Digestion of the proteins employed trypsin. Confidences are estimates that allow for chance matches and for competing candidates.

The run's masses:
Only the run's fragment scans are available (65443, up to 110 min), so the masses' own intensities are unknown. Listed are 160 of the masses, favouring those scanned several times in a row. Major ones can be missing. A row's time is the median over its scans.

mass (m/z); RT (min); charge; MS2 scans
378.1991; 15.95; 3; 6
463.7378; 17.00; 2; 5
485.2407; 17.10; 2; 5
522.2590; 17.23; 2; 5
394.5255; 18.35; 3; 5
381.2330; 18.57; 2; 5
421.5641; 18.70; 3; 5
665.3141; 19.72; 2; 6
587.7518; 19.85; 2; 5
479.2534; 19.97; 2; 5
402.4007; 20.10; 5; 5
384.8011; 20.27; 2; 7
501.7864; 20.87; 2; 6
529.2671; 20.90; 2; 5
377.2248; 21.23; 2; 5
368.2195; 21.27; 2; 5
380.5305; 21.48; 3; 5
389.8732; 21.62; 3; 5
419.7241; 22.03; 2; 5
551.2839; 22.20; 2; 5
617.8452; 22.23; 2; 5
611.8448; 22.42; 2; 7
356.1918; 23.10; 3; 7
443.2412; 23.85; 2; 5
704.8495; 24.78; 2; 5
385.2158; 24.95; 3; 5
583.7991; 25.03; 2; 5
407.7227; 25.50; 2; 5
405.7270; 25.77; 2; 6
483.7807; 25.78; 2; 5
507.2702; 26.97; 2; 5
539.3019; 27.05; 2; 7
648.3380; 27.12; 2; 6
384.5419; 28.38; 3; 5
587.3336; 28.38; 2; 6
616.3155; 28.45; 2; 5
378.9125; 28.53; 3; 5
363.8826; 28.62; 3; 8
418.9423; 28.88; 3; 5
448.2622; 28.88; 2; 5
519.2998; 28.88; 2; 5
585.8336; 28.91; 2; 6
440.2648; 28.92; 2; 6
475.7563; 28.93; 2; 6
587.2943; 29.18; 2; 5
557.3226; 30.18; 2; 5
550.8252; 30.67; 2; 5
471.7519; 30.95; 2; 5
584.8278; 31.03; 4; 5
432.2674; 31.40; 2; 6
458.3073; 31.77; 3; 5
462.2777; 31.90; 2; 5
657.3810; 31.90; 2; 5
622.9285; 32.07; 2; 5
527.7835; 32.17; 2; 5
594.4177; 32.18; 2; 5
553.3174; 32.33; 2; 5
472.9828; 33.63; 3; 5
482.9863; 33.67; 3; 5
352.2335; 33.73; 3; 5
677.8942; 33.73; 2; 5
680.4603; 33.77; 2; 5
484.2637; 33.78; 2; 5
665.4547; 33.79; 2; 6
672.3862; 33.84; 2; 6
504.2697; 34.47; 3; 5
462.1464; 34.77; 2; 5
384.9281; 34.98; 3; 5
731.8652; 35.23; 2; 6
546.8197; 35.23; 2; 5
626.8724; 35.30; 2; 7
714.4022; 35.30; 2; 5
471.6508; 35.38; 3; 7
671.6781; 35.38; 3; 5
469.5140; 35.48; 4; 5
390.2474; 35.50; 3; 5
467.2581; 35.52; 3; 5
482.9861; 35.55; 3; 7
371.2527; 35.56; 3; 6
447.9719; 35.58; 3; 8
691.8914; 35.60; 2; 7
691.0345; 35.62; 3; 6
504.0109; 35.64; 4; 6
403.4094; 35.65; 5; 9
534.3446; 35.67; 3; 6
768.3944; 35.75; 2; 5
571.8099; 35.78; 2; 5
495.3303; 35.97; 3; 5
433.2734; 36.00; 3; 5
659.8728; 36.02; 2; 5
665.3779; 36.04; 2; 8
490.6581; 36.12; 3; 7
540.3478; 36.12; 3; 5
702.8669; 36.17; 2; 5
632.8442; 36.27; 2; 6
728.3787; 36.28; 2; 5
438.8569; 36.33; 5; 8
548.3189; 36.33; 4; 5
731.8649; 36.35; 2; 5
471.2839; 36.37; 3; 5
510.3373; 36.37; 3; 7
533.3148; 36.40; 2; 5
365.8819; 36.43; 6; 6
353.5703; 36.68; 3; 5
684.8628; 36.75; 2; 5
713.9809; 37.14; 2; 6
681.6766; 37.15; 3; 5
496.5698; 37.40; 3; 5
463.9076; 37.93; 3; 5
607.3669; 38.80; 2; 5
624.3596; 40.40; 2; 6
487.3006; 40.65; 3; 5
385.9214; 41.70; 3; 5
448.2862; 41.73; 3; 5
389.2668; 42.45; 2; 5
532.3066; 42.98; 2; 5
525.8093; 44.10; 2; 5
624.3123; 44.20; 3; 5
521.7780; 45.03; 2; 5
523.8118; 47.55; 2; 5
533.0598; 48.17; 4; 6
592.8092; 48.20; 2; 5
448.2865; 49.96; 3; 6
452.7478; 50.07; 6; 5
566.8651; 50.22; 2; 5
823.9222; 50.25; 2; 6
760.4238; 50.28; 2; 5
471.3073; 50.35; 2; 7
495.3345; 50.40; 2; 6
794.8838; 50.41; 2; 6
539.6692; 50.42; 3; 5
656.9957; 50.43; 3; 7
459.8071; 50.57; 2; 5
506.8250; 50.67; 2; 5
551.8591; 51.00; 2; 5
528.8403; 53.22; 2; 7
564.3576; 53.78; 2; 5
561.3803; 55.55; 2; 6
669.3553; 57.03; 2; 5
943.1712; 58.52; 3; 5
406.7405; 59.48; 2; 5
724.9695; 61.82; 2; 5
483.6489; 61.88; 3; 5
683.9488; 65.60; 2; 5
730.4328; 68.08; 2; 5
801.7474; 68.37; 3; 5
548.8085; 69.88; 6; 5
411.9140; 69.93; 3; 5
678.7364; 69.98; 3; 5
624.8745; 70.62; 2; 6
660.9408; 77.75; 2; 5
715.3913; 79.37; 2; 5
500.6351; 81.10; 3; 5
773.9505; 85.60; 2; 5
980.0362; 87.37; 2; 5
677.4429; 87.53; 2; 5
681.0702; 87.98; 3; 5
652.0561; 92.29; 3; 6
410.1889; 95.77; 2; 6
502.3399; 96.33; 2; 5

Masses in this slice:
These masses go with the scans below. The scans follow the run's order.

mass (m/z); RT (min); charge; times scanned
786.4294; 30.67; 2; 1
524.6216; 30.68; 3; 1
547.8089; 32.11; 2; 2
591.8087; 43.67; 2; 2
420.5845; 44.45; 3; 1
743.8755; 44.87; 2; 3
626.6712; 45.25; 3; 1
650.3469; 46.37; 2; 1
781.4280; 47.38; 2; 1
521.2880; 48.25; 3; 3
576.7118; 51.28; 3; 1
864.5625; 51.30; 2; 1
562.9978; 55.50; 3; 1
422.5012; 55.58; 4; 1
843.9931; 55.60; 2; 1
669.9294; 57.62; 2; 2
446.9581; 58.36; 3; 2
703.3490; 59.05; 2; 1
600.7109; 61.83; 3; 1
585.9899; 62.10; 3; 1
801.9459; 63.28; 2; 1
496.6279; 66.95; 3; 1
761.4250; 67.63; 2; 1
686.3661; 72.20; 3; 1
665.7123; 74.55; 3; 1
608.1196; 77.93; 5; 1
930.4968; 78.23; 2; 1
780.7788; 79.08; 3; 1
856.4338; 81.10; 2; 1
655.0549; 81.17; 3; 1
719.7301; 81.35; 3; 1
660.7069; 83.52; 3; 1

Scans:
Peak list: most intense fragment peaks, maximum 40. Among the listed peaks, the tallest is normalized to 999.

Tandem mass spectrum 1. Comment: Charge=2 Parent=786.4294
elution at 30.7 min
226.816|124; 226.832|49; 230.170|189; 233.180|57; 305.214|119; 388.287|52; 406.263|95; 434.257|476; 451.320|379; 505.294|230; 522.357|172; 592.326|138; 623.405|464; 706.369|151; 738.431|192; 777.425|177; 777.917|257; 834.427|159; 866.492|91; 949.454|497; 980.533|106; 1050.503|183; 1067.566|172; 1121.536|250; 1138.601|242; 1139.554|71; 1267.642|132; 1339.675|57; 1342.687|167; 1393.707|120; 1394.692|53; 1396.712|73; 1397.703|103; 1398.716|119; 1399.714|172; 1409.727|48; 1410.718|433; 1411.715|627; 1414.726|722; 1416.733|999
Ions assigned:
305.214 whole tag
406.263 a1
434.257 b1
451.320 y1
505.294 b2
522.357 y2
592.326 b3
623.405 y3
706.369 b4
738.431 y4
777.425 precursor-H2O 2+
777.917 precursor-NH3 2+
834.427 b5
866.492 y5
949.454 b6
980.533 y6
1050.503 b7
1067.566 y7
1121.536 b8
1138.601 y8
Best match: [+304.2071]-EASNQDTAK[+304.2071], very high

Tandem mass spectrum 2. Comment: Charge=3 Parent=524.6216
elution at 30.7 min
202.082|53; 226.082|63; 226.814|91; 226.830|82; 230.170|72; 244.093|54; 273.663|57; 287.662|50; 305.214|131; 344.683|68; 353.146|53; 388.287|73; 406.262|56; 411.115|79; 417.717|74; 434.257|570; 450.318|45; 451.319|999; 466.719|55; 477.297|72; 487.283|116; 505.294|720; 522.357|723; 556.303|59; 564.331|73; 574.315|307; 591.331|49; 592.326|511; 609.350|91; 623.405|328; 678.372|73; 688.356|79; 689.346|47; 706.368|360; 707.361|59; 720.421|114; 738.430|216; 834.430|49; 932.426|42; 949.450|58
Same neutral mass as scan 1, at another charge and at about the same time. Shared peaks include that scan's b3, b4, b5, b6, y1, y2, y3 and y4.
Ions assigned:
202.082 internal SN
244.093 internal QD
305.214 whole tag
406.262 a1
434.257 b1
451.319 y1
477.297 a2
487.283 b2-H2O
505.294 b2
522.357 y2
564.331 a3
574.315 b3-H2O
592.326 b3
623.405 y3
678.372 a4
688.356 b4-H2O
689.346 b4-NH3
706.368 b4
720.421 y4-H2O
738.430 y4
834.430 b5
932.426 b6-NH3
949.450 b6
Best match: [+304.2071]-EASNQDTAK[+304.2071], very high

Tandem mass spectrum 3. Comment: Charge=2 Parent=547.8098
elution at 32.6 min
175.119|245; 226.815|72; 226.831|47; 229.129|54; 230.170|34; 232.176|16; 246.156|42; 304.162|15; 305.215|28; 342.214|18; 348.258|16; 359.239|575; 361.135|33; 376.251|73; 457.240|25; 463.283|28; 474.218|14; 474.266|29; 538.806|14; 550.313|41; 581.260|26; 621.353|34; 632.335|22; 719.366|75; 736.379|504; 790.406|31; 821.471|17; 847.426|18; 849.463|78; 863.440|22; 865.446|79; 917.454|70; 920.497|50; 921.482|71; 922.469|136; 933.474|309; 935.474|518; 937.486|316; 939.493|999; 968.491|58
Ions assigned:
175.119 y1
229.129 y2-NH3
246.156 y2
305.215 whole tag
342.214 y3-NH3
348.258 a1
359.239 y3
361.135 internal SSAD
376.251 b1
457.240 y4-NH3
463.283 b2
474.266 y4
538.806 precursor-H2O 2+
550.313 b3
621.353 b4
632.335 y6
719.366 y7
736.379 b5
821.471 a6
849.463 b6
920.497 b7
Best match: [+304.2071]-ASSADIAR, very high

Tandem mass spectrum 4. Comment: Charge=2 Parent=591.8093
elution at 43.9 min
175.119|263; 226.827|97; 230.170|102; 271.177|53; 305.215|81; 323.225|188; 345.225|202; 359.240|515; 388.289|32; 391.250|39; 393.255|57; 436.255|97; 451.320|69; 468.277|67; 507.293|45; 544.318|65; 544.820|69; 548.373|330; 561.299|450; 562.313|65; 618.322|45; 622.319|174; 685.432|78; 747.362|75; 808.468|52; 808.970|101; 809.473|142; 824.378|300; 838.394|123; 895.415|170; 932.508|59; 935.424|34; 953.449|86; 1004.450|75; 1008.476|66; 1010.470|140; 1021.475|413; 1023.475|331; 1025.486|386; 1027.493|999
Ions assigned:
175.119 y1
271.177 y2-NH3
305.215 whole tag
359.240 y3
436.255 b1
507.293 b2
561.299 y5
622.319 b3
747.362 y7
824.378 b5
895.415 b6
Best match: [+304.2071]-MADSDALR, very high

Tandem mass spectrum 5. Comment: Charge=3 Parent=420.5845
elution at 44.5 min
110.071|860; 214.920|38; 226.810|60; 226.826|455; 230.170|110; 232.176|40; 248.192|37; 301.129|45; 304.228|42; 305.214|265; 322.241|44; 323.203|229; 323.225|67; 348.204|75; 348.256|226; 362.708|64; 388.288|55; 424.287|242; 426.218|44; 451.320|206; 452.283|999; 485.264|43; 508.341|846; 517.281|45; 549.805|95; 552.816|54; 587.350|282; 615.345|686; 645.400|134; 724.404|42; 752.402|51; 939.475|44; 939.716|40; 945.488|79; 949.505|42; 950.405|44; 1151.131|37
Ions assigned: -
Best match: no confident match

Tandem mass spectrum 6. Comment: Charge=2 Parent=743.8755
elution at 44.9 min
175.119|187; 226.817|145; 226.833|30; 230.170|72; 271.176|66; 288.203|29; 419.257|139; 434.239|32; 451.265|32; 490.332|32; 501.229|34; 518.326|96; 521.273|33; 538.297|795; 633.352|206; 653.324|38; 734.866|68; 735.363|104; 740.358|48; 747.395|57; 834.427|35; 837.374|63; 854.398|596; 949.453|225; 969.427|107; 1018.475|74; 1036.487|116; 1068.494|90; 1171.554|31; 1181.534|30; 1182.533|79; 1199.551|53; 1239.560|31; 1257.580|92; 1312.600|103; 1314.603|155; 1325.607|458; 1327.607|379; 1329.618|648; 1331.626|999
Ions assigned:
175.119 y1
271.176 y2-NH3
288.203 y2
419.257 b1
434.239 y3-NH3
451.265 y3
490.332 a2
518.326 b2
521.273 y4-NH3
538.297 y4
633.352 b3
653.324 y5
734.866 precursor-H2O 2+
735.363 precursor-NH3 2+
740.358 y6
747.395 b4
834.427 b5
837.374 y7-NH3
854.398 y7
949.453 b6
969.427 y8
1018.475 b7-H2O
1036.487 b7
1068.494 y9
1171.554 a8
1181.534 b8-H2O
1199.551 b8
Best match: [+304.2071]-NVDNSDSYLR, very high

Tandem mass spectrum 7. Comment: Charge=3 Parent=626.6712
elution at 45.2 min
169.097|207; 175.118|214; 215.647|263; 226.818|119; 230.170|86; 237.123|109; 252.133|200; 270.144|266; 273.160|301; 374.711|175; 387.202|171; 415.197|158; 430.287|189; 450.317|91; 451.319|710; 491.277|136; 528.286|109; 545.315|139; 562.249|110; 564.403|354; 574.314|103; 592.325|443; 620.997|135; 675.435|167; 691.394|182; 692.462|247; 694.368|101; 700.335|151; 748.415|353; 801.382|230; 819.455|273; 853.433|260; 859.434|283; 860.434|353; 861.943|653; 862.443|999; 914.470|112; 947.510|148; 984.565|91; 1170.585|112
Ions assigned:
175.118 y1
215.647 y3 2+
273.160 y4 2+
430.287 y3
491.277 b2
528.286 y4-NH3
545.315 y4
574.314 b3-H2O
592.325 b3
620.997 precursor-NH3 3+
691.394 b4
694.368 y13 2+
700.335 y6-NH3
748.415 b5
801.382 y7-NH3
819.455 b6
914.470 y8-NH3
947.510 b7
1170.585 y11-NH3
Best match: [+304.2071]-GETVGAQLTGDDRVR, very high

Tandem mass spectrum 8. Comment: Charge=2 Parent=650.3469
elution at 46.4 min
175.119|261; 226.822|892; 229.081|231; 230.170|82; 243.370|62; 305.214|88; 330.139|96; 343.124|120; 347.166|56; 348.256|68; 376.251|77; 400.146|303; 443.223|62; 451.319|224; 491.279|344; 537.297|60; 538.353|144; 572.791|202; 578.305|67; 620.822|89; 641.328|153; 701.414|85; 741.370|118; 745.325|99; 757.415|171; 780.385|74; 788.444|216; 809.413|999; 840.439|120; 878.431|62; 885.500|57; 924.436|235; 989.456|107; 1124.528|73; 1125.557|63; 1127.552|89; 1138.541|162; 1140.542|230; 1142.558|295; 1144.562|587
Ions assigned:
175.119 y1
305.214 whole tag
330.139 y3-NH3
347.166 y3
348.256 a1
376.251 b1
443.223 y4-NH3
491.279 b2
578.305 b3
741.370 b4
809.413 y7
840.439 b5
924.436 y8
1125.557 b8
Best match: [+304.2071]-AN[+0.9840]SYVIGDR, very high

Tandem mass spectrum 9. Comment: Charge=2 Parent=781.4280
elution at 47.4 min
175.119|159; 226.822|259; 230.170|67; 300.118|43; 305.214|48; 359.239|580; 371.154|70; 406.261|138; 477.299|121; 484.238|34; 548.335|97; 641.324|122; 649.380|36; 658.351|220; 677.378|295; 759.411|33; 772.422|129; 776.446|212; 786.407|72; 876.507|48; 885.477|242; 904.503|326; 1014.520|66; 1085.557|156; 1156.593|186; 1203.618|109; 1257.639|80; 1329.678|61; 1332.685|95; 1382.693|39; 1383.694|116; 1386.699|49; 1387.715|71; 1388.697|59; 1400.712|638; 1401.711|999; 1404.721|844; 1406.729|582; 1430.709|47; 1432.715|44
Ions assigned:
175.119 y1
300.118 internal PSD
305.214 whole tag
359.239 y3
371.154 internal PSDA
406.261 b1
477.299 b2
484.238 internal PSDAL
548.335 b3
641.324 y6-NH3
649.380 a4
658.351 y6
677.378 b4
772.422 precursor-H2O 2+
776.446 b5
786.407 y7
876.507 a6
885.477 y8
904.503 b6
1014.520 y9
1085.557 y10
1156.593 y11
1203.618 b9
Best match: [+304.2071]-TAAEVQPSDALR, very high

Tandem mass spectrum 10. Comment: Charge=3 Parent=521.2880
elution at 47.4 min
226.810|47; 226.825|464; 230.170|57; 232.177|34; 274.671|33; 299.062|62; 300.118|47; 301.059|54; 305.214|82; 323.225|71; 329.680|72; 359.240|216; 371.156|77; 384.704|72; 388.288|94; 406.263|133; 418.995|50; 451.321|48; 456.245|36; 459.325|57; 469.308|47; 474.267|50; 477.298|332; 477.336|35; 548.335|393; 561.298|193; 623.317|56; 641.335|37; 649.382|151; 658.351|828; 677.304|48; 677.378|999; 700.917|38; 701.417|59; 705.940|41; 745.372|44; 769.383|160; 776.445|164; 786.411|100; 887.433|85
Same neutral mass as scan 9, in a different charge state and at about the same time. The peaks in common include scan 9's b1, b2, b3, b4, b5, y3, y6 and y7.
Ions assigned:
300.118 internal PSD
305.214 whole tag
329.680 y6 2+
359.240 y3
371.156 internal PSDA
384.704 y7-H2O 2+
406.263 b1
474.267 y4
477.298 b2
548.335 b3
561.298 y5
649.382 a4
658.351 y6
677.378 b4
769.383 y7-NH3
776.445 b5
786.411 y7
Best match: [+304.2071]-TAAEVQPSDALR, very high

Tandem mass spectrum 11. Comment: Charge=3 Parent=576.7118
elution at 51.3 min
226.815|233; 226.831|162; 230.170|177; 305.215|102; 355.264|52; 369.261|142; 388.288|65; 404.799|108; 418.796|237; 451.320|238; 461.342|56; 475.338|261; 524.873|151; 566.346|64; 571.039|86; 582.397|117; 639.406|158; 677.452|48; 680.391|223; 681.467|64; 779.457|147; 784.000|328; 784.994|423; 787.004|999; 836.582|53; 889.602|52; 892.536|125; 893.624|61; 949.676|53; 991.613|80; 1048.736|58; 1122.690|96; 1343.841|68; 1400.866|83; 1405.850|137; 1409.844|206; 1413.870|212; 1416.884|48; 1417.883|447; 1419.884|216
Ions assigned:
305.215 whole tag
369.261 b1 2+
418.796 b2 2+
451.320 y1
475.338 b3 2+
524.873 b4 2+
566.346 y2
571.039 precursor-NH3 3+
639.406 b6 2+
680.391 y3
779.457 y4
836.582 b2
892.536 y5
949.676 b3
991.613 y6
1048.736 b4
Best match: [+304.2071]-K[+304.2071]VLVNDK[+304.2071], very high

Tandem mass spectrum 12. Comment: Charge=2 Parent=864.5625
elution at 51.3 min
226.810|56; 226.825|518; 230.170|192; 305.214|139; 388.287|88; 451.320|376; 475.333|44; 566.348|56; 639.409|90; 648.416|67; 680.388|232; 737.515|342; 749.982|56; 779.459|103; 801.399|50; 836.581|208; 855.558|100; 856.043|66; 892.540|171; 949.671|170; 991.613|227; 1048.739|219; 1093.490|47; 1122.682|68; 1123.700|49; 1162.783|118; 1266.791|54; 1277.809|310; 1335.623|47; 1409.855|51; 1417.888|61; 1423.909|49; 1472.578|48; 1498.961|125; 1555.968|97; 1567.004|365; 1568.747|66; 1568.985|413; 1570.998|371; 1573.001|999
The same neutral mass as scan 11, at another charge and at about the same time. Shared peaks include scan 11's b4, b6 2+, y1, y2, y3, y4, y5 and y6.
Ions assigned:
305.214 whole tag
451.320 y1
566.348 y2
639.409 b6 2+
680.388 y3
737.515 b1
779.459 y4
836.581 b2
855.558 precursor-H2O 2+
856.043 precursor-NH3 2+
892.540 y5
949.671 b3
991.613 y6
1048.739 b4
1162.783 b5
1277.809 b6
Best match: [+304.2071]-K[+304.2071]VLVNDK[+304.2071], very high

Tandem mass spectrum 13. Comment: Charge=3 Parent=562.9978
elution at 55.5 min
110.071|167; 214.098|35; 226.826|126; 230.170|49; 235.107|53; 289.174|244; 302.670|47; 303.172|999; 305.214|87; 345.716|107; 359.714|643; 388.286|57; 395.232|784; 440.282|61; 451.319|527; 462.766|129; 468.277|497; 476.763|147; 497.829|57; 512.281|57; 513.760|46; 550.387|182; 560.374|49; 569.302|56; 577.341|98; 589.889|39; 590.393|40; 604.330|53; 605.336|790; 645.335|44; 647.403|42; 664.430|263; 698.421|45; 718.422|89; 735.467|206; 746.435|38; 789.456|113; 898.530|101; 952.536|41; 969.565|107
Ions assigned:
110.071 H immonium
235.107 internal AY
303.172 b2 2+
305.214 whole tag
359.714 b3 2+
395.232 b4 2+
440.282 a1
451.319 y1
468.277 b1
476.763 b5 2+
512.281 b6 2+
550.387 y2
569.302 b7 2+
577.341 a2
605.336 b2
647.403 y3-NH3
664.430 y3
718.422 b3
735.467 y4
789.456 b4
898.530 y5
969.565 y6
Best match: [+304.2071]-YHLAYANVK[+304.2071], very high

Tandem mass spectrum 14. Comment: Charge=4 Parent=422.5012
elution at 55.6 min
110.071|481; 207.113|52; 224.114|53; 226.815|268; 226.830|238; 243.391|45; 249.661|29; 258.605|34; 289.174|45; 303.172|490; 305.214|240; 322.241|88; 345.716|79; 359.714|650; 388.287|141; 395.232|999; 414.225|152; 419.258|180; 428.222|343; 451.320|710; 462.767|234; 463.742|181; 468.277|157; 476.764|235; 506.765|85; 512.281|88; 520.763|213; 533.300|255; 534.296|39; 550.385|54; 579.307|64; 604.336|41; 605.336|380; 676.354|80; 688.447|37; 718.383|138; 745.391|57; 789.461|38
Same neutral mass as scan 13, at another charge and at about the same time. Recurring here: scan 13's b2 2+, b3 2+, b4, b4 2+, b5 2+, b6 2+, y1 and y2.
Ions assigned:
110.071 H immonium
303.172 b2 2+
305.214 whole tag
359.714 b3 2+
395.232 b4 2+
451.320 y1
468.277 b1
476.764 b5 2+
512.281 b6 2+
550.385 y2
605.336 b2
789.461 b4
Best match: [+304.2071]-YHLAYANVK[+304.2071], very high

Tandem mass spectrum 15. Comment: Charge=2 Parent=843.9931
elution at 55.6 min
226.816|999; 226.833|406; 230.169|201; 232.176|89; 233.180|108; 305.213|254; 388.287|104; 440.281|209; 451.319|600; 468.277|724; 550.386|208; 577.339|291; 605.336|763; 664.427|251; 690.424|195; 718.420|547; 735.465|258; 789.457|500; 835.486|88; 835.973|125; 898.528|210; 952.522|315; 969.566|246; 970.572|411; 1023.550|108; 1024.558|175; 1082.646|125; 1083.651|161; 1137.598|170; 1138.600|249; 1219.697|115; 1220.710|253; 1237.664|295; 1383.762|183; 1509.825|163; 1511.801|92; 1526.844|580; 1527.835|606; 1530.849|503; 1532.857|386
The same neutral mass as scan 13, at another charge and at about the same time. Shared peaks include that scan's b3, b4, y1, y2, y3, y4, y5 and y6.
Ions assigned:
305.213 whole tag
440.281 a1
451.319 y1
468.277 b1
550.386 y2
577.339 a2
605.336 b2
664.427 y3
690.424 a3
718.420 b3
735.465 y4
789.457 b4
835.486 precursor-NH3 2+
898.528 y5
952.522 b5
969.566 y6
1023.550 b6
1082.646 y7
1083.651 y7 13C
1137.598 b7
1219.697 y8
Best match: [+304.2071]-YHLAYANVK[+304.2071], very high

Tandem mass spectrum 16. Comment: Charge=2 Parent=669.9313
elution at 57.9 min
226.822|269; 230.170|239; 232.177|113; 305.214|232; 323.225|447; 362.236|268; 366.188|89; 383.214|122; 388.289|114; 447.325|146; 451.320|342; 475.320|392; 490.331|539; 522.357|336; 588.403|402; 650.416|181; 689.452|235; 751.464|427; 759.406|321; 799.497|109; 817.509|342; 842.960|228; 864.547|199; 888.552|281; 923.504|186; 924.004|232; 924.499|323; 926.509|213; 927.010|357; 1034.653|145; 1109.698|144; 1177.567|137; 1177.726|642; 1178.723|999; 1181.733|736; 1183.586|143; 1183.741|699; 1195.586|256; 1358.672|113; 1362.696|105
Ions assigned:
305.214 whole tag
362.236 b1
447.325 a2
451.320 y1
475.320 b2
522.357 y2
588.403 b3
650.416 y3
689.452 b4
751.464 y4
799.497 b5-H2O
817.509 b5
864.547 y5
888.552 b6
Best match: [+304.2071]-GLLTQAK[+304.2071], very high

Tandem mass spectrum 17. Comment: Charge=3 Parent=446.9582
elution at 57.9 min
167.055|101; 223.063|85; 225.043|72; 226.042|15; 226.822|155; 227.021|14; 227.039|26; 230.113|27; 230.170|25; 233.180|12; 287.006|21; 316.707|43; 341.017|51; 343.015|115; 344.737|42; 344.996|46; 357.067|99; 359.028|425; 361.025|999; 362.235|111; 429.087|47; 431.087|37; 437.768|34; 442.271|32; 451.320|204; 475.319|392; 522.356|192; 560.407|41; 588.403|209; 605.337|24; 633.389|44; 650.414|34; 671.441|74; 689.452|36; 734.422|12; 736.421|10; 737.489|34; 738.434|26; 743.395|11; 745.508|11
The same neutral mass as scan 16, in a different charge state and at about the same time. Shared peaks include scan 16's b1, b2, b3, b4, y1, y2 and y3.
Ions assigned:
362.235 b1
451.320 y1
475.319 b2
522.356 y2
560.407 a3
588.403 b3
633.389 y3-NH3
650.414 y3
671.441 b4-H2O
689.452 b4
Best match: [+304.2071]-GLLTQAK[+304.2071], very high

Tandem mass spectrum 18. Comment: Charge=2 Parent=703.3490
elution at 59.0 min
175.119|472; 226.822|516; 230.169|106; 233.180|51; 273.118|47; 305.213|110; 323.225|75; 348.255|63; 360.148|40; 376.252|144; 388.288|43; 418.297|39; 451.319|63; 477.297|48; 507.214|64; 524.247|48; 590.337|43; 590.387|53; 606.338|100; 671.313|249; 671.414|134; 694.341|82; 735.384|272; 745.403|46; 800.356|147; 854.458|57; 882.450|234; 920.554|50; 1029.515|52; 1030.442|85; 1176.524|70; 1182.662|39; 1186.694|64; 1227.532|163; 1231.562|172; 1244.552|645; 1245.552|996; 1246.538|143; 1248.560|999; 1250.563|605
Ions assigned:
175.119 y1
273.118 y2-NH3
305.213 whole tag
348.255 a1
360.148 y3-NH3
376.252 b1
477.297 b2
507.214 y4-NH3
524.247 y4
606.338 b3
671.313 y5
694.341 precursor-H2O 2+
735.384 b4
800.356 y6
854.458 a5
882.450 b5
1029.515 b6
1030.442 y8
1231.562 b8
Best match: [+304.2071]-ATEEFFSDR, very high

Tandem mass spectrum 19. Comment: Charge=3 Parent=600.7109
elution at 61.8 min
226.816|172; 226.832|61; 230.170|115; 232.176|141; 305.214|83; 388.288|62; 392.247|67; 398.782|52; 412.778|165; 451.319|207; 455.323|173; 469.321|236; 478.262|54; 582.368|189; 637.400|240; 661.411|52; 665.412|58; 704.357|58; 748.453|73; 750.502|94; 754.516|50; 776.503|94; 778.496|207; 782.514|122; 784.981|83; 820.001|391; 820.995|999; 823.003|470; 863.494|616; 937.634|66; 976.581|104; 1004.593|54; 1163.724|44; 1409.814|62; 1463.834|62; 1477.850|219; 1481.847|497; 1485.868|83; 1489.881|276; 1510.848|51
Ions assigned:
305.214 whole tag
392.247 b1
412.778 b2 2+
451.319 y1
469.321 b3 2+
582.368 b5 2+
637.400 y2
863.494 y4
937.634 b3
976.581 y5
1163.724 b5
Best match: [+304.2071]-SK[+304.2071]LPEWK[+304.2071], very high

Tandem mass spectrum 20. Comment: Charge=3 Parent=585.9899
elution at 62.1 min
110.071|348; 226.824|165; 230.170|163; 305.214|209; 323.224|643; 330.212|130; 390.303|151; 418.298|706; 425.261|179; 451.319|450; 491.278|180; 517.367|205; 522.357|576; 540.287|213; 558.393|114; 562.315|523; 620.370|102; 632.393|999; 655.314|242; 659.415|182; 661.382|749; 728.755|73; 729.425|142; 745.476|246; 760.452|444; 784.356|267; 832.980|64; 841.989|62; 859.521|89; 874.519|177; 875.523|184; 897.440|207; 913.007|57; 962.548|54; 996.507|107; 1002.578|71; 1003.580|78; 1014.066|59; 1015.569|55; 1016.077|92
Ions assigned:
110.071 H immonium
305.214 whole tag
425.261 y3
491.278 b2
540.287 y4
562.315 b3
655.314 y5
661.382 b4
760.452 b5
784.356 y6
859.521 b6
897.440 y7
996.507 y8
Best match: [+304.2071]-ADAVVVLEN[+0.9840]DLHR, very high

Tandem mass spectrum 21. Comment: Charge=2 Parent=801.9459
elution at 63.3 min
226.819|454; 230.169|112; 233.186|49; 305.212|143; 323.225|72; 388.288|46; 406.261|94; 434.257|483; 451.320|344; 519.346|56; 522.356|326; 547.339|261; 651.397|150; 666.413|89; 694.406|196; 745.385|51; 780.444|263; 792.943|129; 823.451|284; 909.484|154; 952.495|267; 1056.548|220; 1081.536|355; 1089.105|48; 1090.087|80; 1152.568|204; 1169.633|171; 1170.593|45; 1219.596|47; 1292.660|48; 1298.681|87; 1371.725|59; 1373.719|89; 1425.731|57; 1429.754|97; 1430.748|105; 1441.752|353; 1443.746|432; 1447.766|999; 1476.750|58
Ions assigned:
305.212 whole tag
406.261 a1
434.257 b1
451.320 y1
519.346 a2
522.356 y2
547.339 b2
651.397 y3
666.413 a3
694.406 b3
780.444 y4
792.943 precursor-H2O 2+
823.451 b4
909.484 y5
952.495 b5
1056.548 y6
1081.536 b6
1152.568 b7
1169.633 y7
Best match: [+304.2071]-ELFEEQ[+0.9840]AK[+304.2071], very high

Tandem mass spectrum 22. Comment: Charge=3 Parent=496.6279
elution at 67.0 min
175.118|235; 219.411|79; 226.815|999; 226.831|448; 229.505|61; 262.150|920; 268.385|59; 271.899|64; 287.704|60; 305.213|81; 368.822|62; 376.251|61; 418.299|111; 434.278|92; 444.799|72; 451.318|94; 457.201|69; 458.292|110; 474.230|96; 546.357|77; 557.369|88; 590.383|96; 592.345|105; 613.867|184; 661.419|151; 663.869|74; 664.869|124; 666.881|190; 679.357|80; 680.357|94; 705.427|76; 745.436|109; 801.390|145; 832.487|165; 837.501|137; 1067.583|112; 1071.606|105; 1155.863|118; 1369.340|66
Ions assigned:
175.118 y1
262.150 y2
287.704 b2 2+
305.213 whole tag
418.299 b1
457.201 y4-NH3
458.292 b5 2+
474.230 y4
557.369 b2-NH3
613.867 b8 2+
801.390 y7
Best match: [+304.2071]-IRIPMVPDSR, very high

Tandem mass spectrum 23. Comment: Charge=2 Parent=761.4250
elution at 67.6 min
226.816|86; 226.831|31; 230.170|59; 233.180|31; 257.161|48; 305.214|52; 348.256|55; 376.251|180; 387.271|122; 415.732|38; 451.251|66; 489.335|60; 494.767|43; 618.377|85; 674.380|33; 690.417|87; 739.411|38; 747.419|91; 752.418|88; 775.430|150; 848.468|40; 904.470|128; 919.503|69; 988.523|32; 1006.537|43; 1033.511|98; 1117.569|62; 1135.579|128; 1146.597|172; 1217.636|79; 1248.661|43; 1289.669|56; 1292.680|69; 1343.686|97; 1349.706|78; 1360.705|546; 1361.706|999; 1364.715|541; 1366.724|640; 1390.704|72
Ions assigned:
257.161 y2-NH3
305.214 whole tag
348.256 a1
376.251 b1
387.271 y3
489.335 b2
618.377 b3
674.380 y6
747.419 b4
752.418 precursor-H2O 2+
775.430 y7
848.468 b5
904.470 y8
919.503 b6
988.523 b7-H2O
1006.537 b7
1033.511 y9
1117.569 b8-H2O
1135.579 b8
1146.597 y10
1248.661 b9
Best match: [+304.2071]-ALEETASEIVR, very high

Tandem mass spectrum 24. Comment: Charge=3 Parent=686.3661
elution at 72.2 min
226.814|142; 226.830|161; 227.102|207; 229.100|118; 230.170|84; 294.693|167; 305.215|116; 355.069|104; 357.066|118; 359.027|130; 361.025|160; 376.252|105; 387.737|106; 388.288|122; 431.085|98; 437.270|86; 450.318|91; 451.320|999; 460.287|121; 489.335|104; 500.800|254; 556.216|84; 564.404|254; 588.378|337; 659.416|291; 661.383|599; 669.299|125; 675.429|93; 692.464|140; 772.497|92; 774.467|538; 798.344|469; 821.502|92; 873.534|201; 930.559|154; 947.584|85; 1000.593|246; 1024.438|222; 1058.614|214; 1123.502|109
Ions assigned:
305.215 whole tag
451.320 y1
556.216 b5
564.404 y2
669.299 b6
675.429 y3-NH3
692.464 y3
798.344 b7
821.502 y4
1024.438 b9
1123.502 b10
Best match: SHMAELEPEVLEQIK[+304.2071], very high

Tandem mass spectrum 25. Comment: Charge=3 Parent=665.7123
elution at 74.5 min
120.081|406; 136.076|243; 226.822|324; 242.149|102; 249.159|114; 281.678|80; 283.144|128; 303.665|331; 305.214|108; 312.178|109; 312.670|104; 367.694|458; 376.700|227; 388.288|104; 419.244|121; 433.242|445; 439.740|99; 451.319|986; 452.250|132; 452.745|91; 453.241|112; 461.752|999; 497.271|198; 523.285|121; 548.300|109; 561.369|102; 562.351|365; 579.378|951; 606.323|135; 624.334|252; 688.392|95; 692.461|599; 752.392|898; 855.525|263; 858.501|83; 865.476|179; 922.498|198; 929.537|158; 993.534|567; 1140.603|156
Ions assigned:
120.081 F immonium
136.076 Y immonium
242.149 internal QI
281.678 y2-NH3 2+
305.214 whole tag
451.319 y1
452.250 b1
523.285 b2
561.369 y2-H2O
562.351 y2-NH3
579.378 y2
606.323 b3-H2O
624.334 b3
688.392 b4-CH4SO
692.461 y3
752.392 b4
855.525 y4
858.501 b6-CH4SO
865.476 b5
922.498 b6
929.537 b7-CH4SO
993.534 b7
1140.603 b8
Best match: [+304.2071]-M[+15.9949]ATQIGAFYLQK[+304.2071], very high

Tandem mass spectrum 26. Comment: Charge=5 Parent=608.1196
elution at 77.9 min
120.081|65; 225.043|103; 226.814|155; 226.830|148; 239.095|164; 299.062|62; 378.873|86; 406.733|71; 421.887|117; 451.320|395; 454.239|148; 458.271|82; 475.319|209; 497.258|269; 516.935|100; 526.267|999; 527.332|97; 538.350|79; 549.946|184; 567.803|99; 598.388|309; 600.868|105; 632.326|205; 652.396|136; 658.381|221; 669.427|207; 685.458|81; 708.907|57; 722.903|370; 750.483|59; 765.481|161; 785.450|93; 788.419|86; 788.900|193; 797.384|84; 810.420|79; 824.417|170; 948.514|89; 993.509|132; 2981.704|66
Ions assigned: -
Best match: none found

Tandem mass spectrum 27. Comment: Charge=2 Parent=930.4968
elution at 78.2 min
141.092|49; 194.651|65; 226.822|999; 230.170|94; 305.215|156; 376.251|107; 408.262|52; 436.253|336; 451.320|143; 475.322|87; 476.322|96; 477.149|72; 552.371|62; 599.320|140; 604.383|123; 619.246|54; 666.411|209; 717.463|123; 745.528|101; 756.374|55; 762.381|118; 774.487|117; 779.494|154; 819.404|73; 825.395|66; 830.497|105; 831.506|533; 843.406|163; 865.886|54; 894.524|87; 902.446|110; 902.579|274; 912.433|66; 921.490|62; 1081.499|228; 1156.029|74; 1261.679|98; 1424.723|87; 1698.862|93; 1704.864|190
Ions assigned:
305.215 whole tag
408.262 a1
436.253 b1
451.320 y1
552.371 y2
599.320 b2
666.411 y4
762.381 b3
779.494 y5
819.404 b4
894.524 y6
921.490 precursor-H2O 2+
1081.499 b6
1261.679 y9
Best match: [+304.2071]-MYYGFDIGGTK[+304.2071], very high

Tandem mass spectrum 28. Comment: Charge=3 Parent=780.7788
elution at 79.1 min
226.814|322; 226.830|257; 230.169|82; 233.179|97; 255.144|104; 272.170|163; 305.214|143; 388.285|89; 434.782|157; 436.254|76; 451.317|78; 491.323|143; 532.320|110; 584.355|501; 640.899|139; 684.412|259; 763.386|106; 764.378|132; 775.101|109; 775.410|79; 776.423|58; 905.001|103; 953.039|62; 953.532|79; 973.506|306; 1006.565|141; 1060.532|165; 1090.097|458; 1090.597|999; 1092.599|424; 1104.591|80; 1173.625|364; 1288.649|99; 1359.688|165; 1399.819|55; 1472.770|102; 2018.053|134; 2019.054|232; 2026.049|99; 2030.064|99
Ions assigned:
255.144 y2-NH3
272.170 y2
305.214 whole tag
434.782 b2 2+
436.254 b1
491.323 b3 2+
532.320 y4
584.355 b5 2+
640.899 b6 2+
684.412 b7 2+
775.101 precursor-NH3 3+
775.410 y6
905.001 b11 2+
953.039 y14 2+
973.506 y8
1060.532 y9
1173.625 y10
1288.649 y11
1359.688 y12
1472.770 y13
Best match: [+304.2071]-MK[+304.2071]IADLSPTNEFIPR, very high

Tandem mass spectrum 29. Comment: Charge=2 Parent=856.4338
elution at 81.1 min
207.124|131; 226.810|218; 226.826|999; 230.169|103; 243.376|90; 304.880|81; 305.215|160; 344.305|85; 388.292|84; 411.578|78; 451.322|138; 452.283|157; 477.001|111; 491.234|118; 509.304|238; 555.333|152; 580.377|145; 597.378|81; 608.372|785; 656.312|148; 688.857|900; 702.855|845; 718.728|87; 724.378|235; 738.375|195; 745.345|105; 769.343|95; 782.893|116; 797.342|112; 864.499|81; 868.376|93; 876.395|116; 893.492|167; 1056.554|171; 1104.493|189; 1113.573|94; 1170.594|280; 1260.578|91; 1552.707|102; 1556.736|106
Ions assigned:
305.215 whole tag
452.283 b1
509.304 b2
580.377 a3
608.372 b3
656.312 y7
702.855 b11 2+
738.375 b12 2+
876.395 y9
893.492 b6
1056.554 b7
1104.493 y11
1113.573 b8
1170.594 b9
1260.578 y13
Best match: [+304.2071]-FGVPMGYGGPHAAF, very high

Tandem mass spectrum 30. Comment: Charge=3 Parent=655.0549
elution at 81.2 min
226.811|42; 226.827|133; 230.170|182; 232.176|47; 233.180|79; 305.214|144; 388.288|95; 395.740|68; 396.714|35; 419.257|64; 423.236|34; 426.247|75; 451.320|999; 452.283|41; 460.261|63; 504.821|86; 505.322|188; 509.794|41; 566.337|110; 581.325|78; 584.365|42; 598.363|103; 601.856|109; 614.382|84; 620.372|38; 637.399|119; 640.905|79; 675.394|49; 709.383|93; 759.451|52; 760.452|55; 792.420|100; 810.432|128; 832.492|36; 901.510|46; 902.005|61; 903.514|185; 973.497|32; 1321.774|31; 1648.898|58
Ions assigned:
305.214 whole tag
395.740 b4 2+
451.320 y1
460.261 b5 2+
509.794 b6 2+
566.337 b7 2+
601.856 b8 2+
614.382 y2
675.394 b9 2+
832.492 y4
901.510 b5-H2O
Best match: [+304.2071]-TRLDEVLAFYK[+304.2071], very high

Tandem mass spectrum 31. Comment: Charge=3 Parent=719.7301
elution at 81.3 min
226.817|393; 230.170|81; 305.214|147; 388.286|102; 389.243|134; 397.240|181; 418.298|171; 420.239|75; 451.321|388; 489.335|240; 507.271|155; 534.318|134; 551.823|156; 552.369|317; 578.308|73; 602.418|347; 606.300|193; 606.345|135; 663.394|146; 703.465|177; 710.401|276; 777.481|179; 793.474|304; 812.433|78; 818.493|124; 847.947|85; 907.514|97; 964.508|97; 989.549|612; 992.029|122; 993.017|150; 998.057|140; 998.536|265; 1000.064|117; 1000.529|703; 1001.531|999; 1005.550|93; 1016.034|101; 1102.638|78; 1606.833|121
Ions assigned:
305.214 whole tag
534.318 b3
812.433 y13 2+
847.947 y14 2+
989.549 y8
992.029 b15 2+
1606.833 y13-NH3
Best match: [+304.2071]-SAAPSFFRPQLISFER, high

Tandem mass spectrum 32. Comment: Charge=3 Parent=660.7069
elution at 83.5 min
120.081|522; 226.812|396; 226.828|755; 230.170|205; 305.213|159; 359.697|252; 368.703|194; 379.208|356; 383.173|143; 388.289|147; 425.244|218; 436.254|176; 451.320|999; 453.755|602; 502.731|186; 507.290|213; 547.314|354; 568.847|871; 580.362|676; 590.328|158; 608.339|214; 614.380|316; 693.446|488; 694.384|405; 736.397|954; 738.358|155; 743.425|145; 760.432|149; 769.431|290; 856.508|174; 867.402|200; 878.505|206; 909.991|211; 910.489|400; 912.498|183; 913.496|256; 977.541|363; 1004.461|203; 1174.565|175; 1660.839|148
Ions assigned:
120.081 F immonium
305.213 whole tag
436.254 b1
451.320 y1
507.290 b2
580.362 y2
590.328 b3-H2O
608.339 b3
693.446 y3
736.397 b4
856.508 y4
977.541 b7
Best match: [+304.2071]-MATQIGAFYLQ[+0.9840]K[+304.2071], very high

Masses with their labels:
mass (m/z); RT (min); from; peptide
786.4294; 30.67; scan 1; [+304.2071]-EASNQDTAK[+304.2071]
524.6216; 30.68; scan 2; [+304.2071]-EASNQDTAK[+304.2071]
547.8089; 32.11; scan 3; [+304.2071]-ASSADIAR
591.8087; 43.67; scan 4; [+304.2071]-MADSDALR
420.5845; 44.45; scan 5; unknown
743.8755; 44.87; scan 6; [+304.2071]-NVDNSDSYLR
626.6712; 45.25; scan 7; [+304.2071]-GETVGAQLTGDDRVR
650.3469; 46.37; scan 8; [+304.2071]-AN[+0.9840]SYVIGDR
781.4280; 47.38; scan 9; [+304.2071]-TAAEVQPSDALR
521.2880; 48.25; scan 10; [+304.2071]-TAAEVQPSDALR
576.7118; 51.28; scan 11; [+304.2071]-K[+304.2071]VLVNDK[+304.2071]
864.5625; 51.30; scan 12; [+304.2071]-K[+304.2071]VLVNDK[+304.2071]
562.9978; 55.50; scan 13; [+304.2071]-YHLAYANVK[+304.2071]
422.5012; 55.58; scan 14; [+304.2071]-YHLAYANVK[+304.2071]
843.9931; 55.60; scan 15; [+304.2071]-YHLAYANVK[+304.2071]
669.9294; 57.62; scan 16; [+304.2071]-GLLTQAK[+304.2071]
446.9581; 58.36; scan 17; [+304.2071]-GLLTQAK[+304.2071]
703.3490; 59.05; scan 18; [+304.2071]-ATEEFFSDR
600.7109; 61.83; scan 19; [+304.2071]-SK[+304.2071]LPEWK[+304.2071]
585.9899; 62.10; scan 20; [+304.2071]-ADAVVVLEN[+0.9840]DLHR
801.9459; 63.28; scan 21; [+304.2071]-ELFEEQ[+0.9840]AK[+304.2071]
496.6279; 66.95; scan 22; [+304.2071]-IRIPMVPDSR
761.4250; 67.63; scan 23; [+304.2071]-ALEETASEIVR
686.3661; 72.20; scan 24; SHMAELEPEVLEQIK[+304.2071]
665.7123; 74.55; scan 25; [+304.2071]-M[+15.9949]ATQIGAFYLQK[+304.2071]
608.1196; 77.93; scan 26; unknown
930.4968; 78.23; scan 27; [+304.2071]-MYYGFDIGGTK[+304.2071]
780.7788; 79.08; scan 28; [+304.2071]-MK[+304.2071]IADLSPTNEFIPR
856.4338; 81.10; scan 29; [+304.2071]-FGVPMGYGGPHAAF
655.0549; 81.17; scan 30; [+304.2071]-TRLDEVLAFYK[+304.2071]
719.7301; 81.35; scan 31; [+304.2071]-SAAPSFFRPQLISFER
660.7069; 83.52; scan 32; [+304.2071]-MATQIGAFYLQ[+0.9840]K[+304.2071]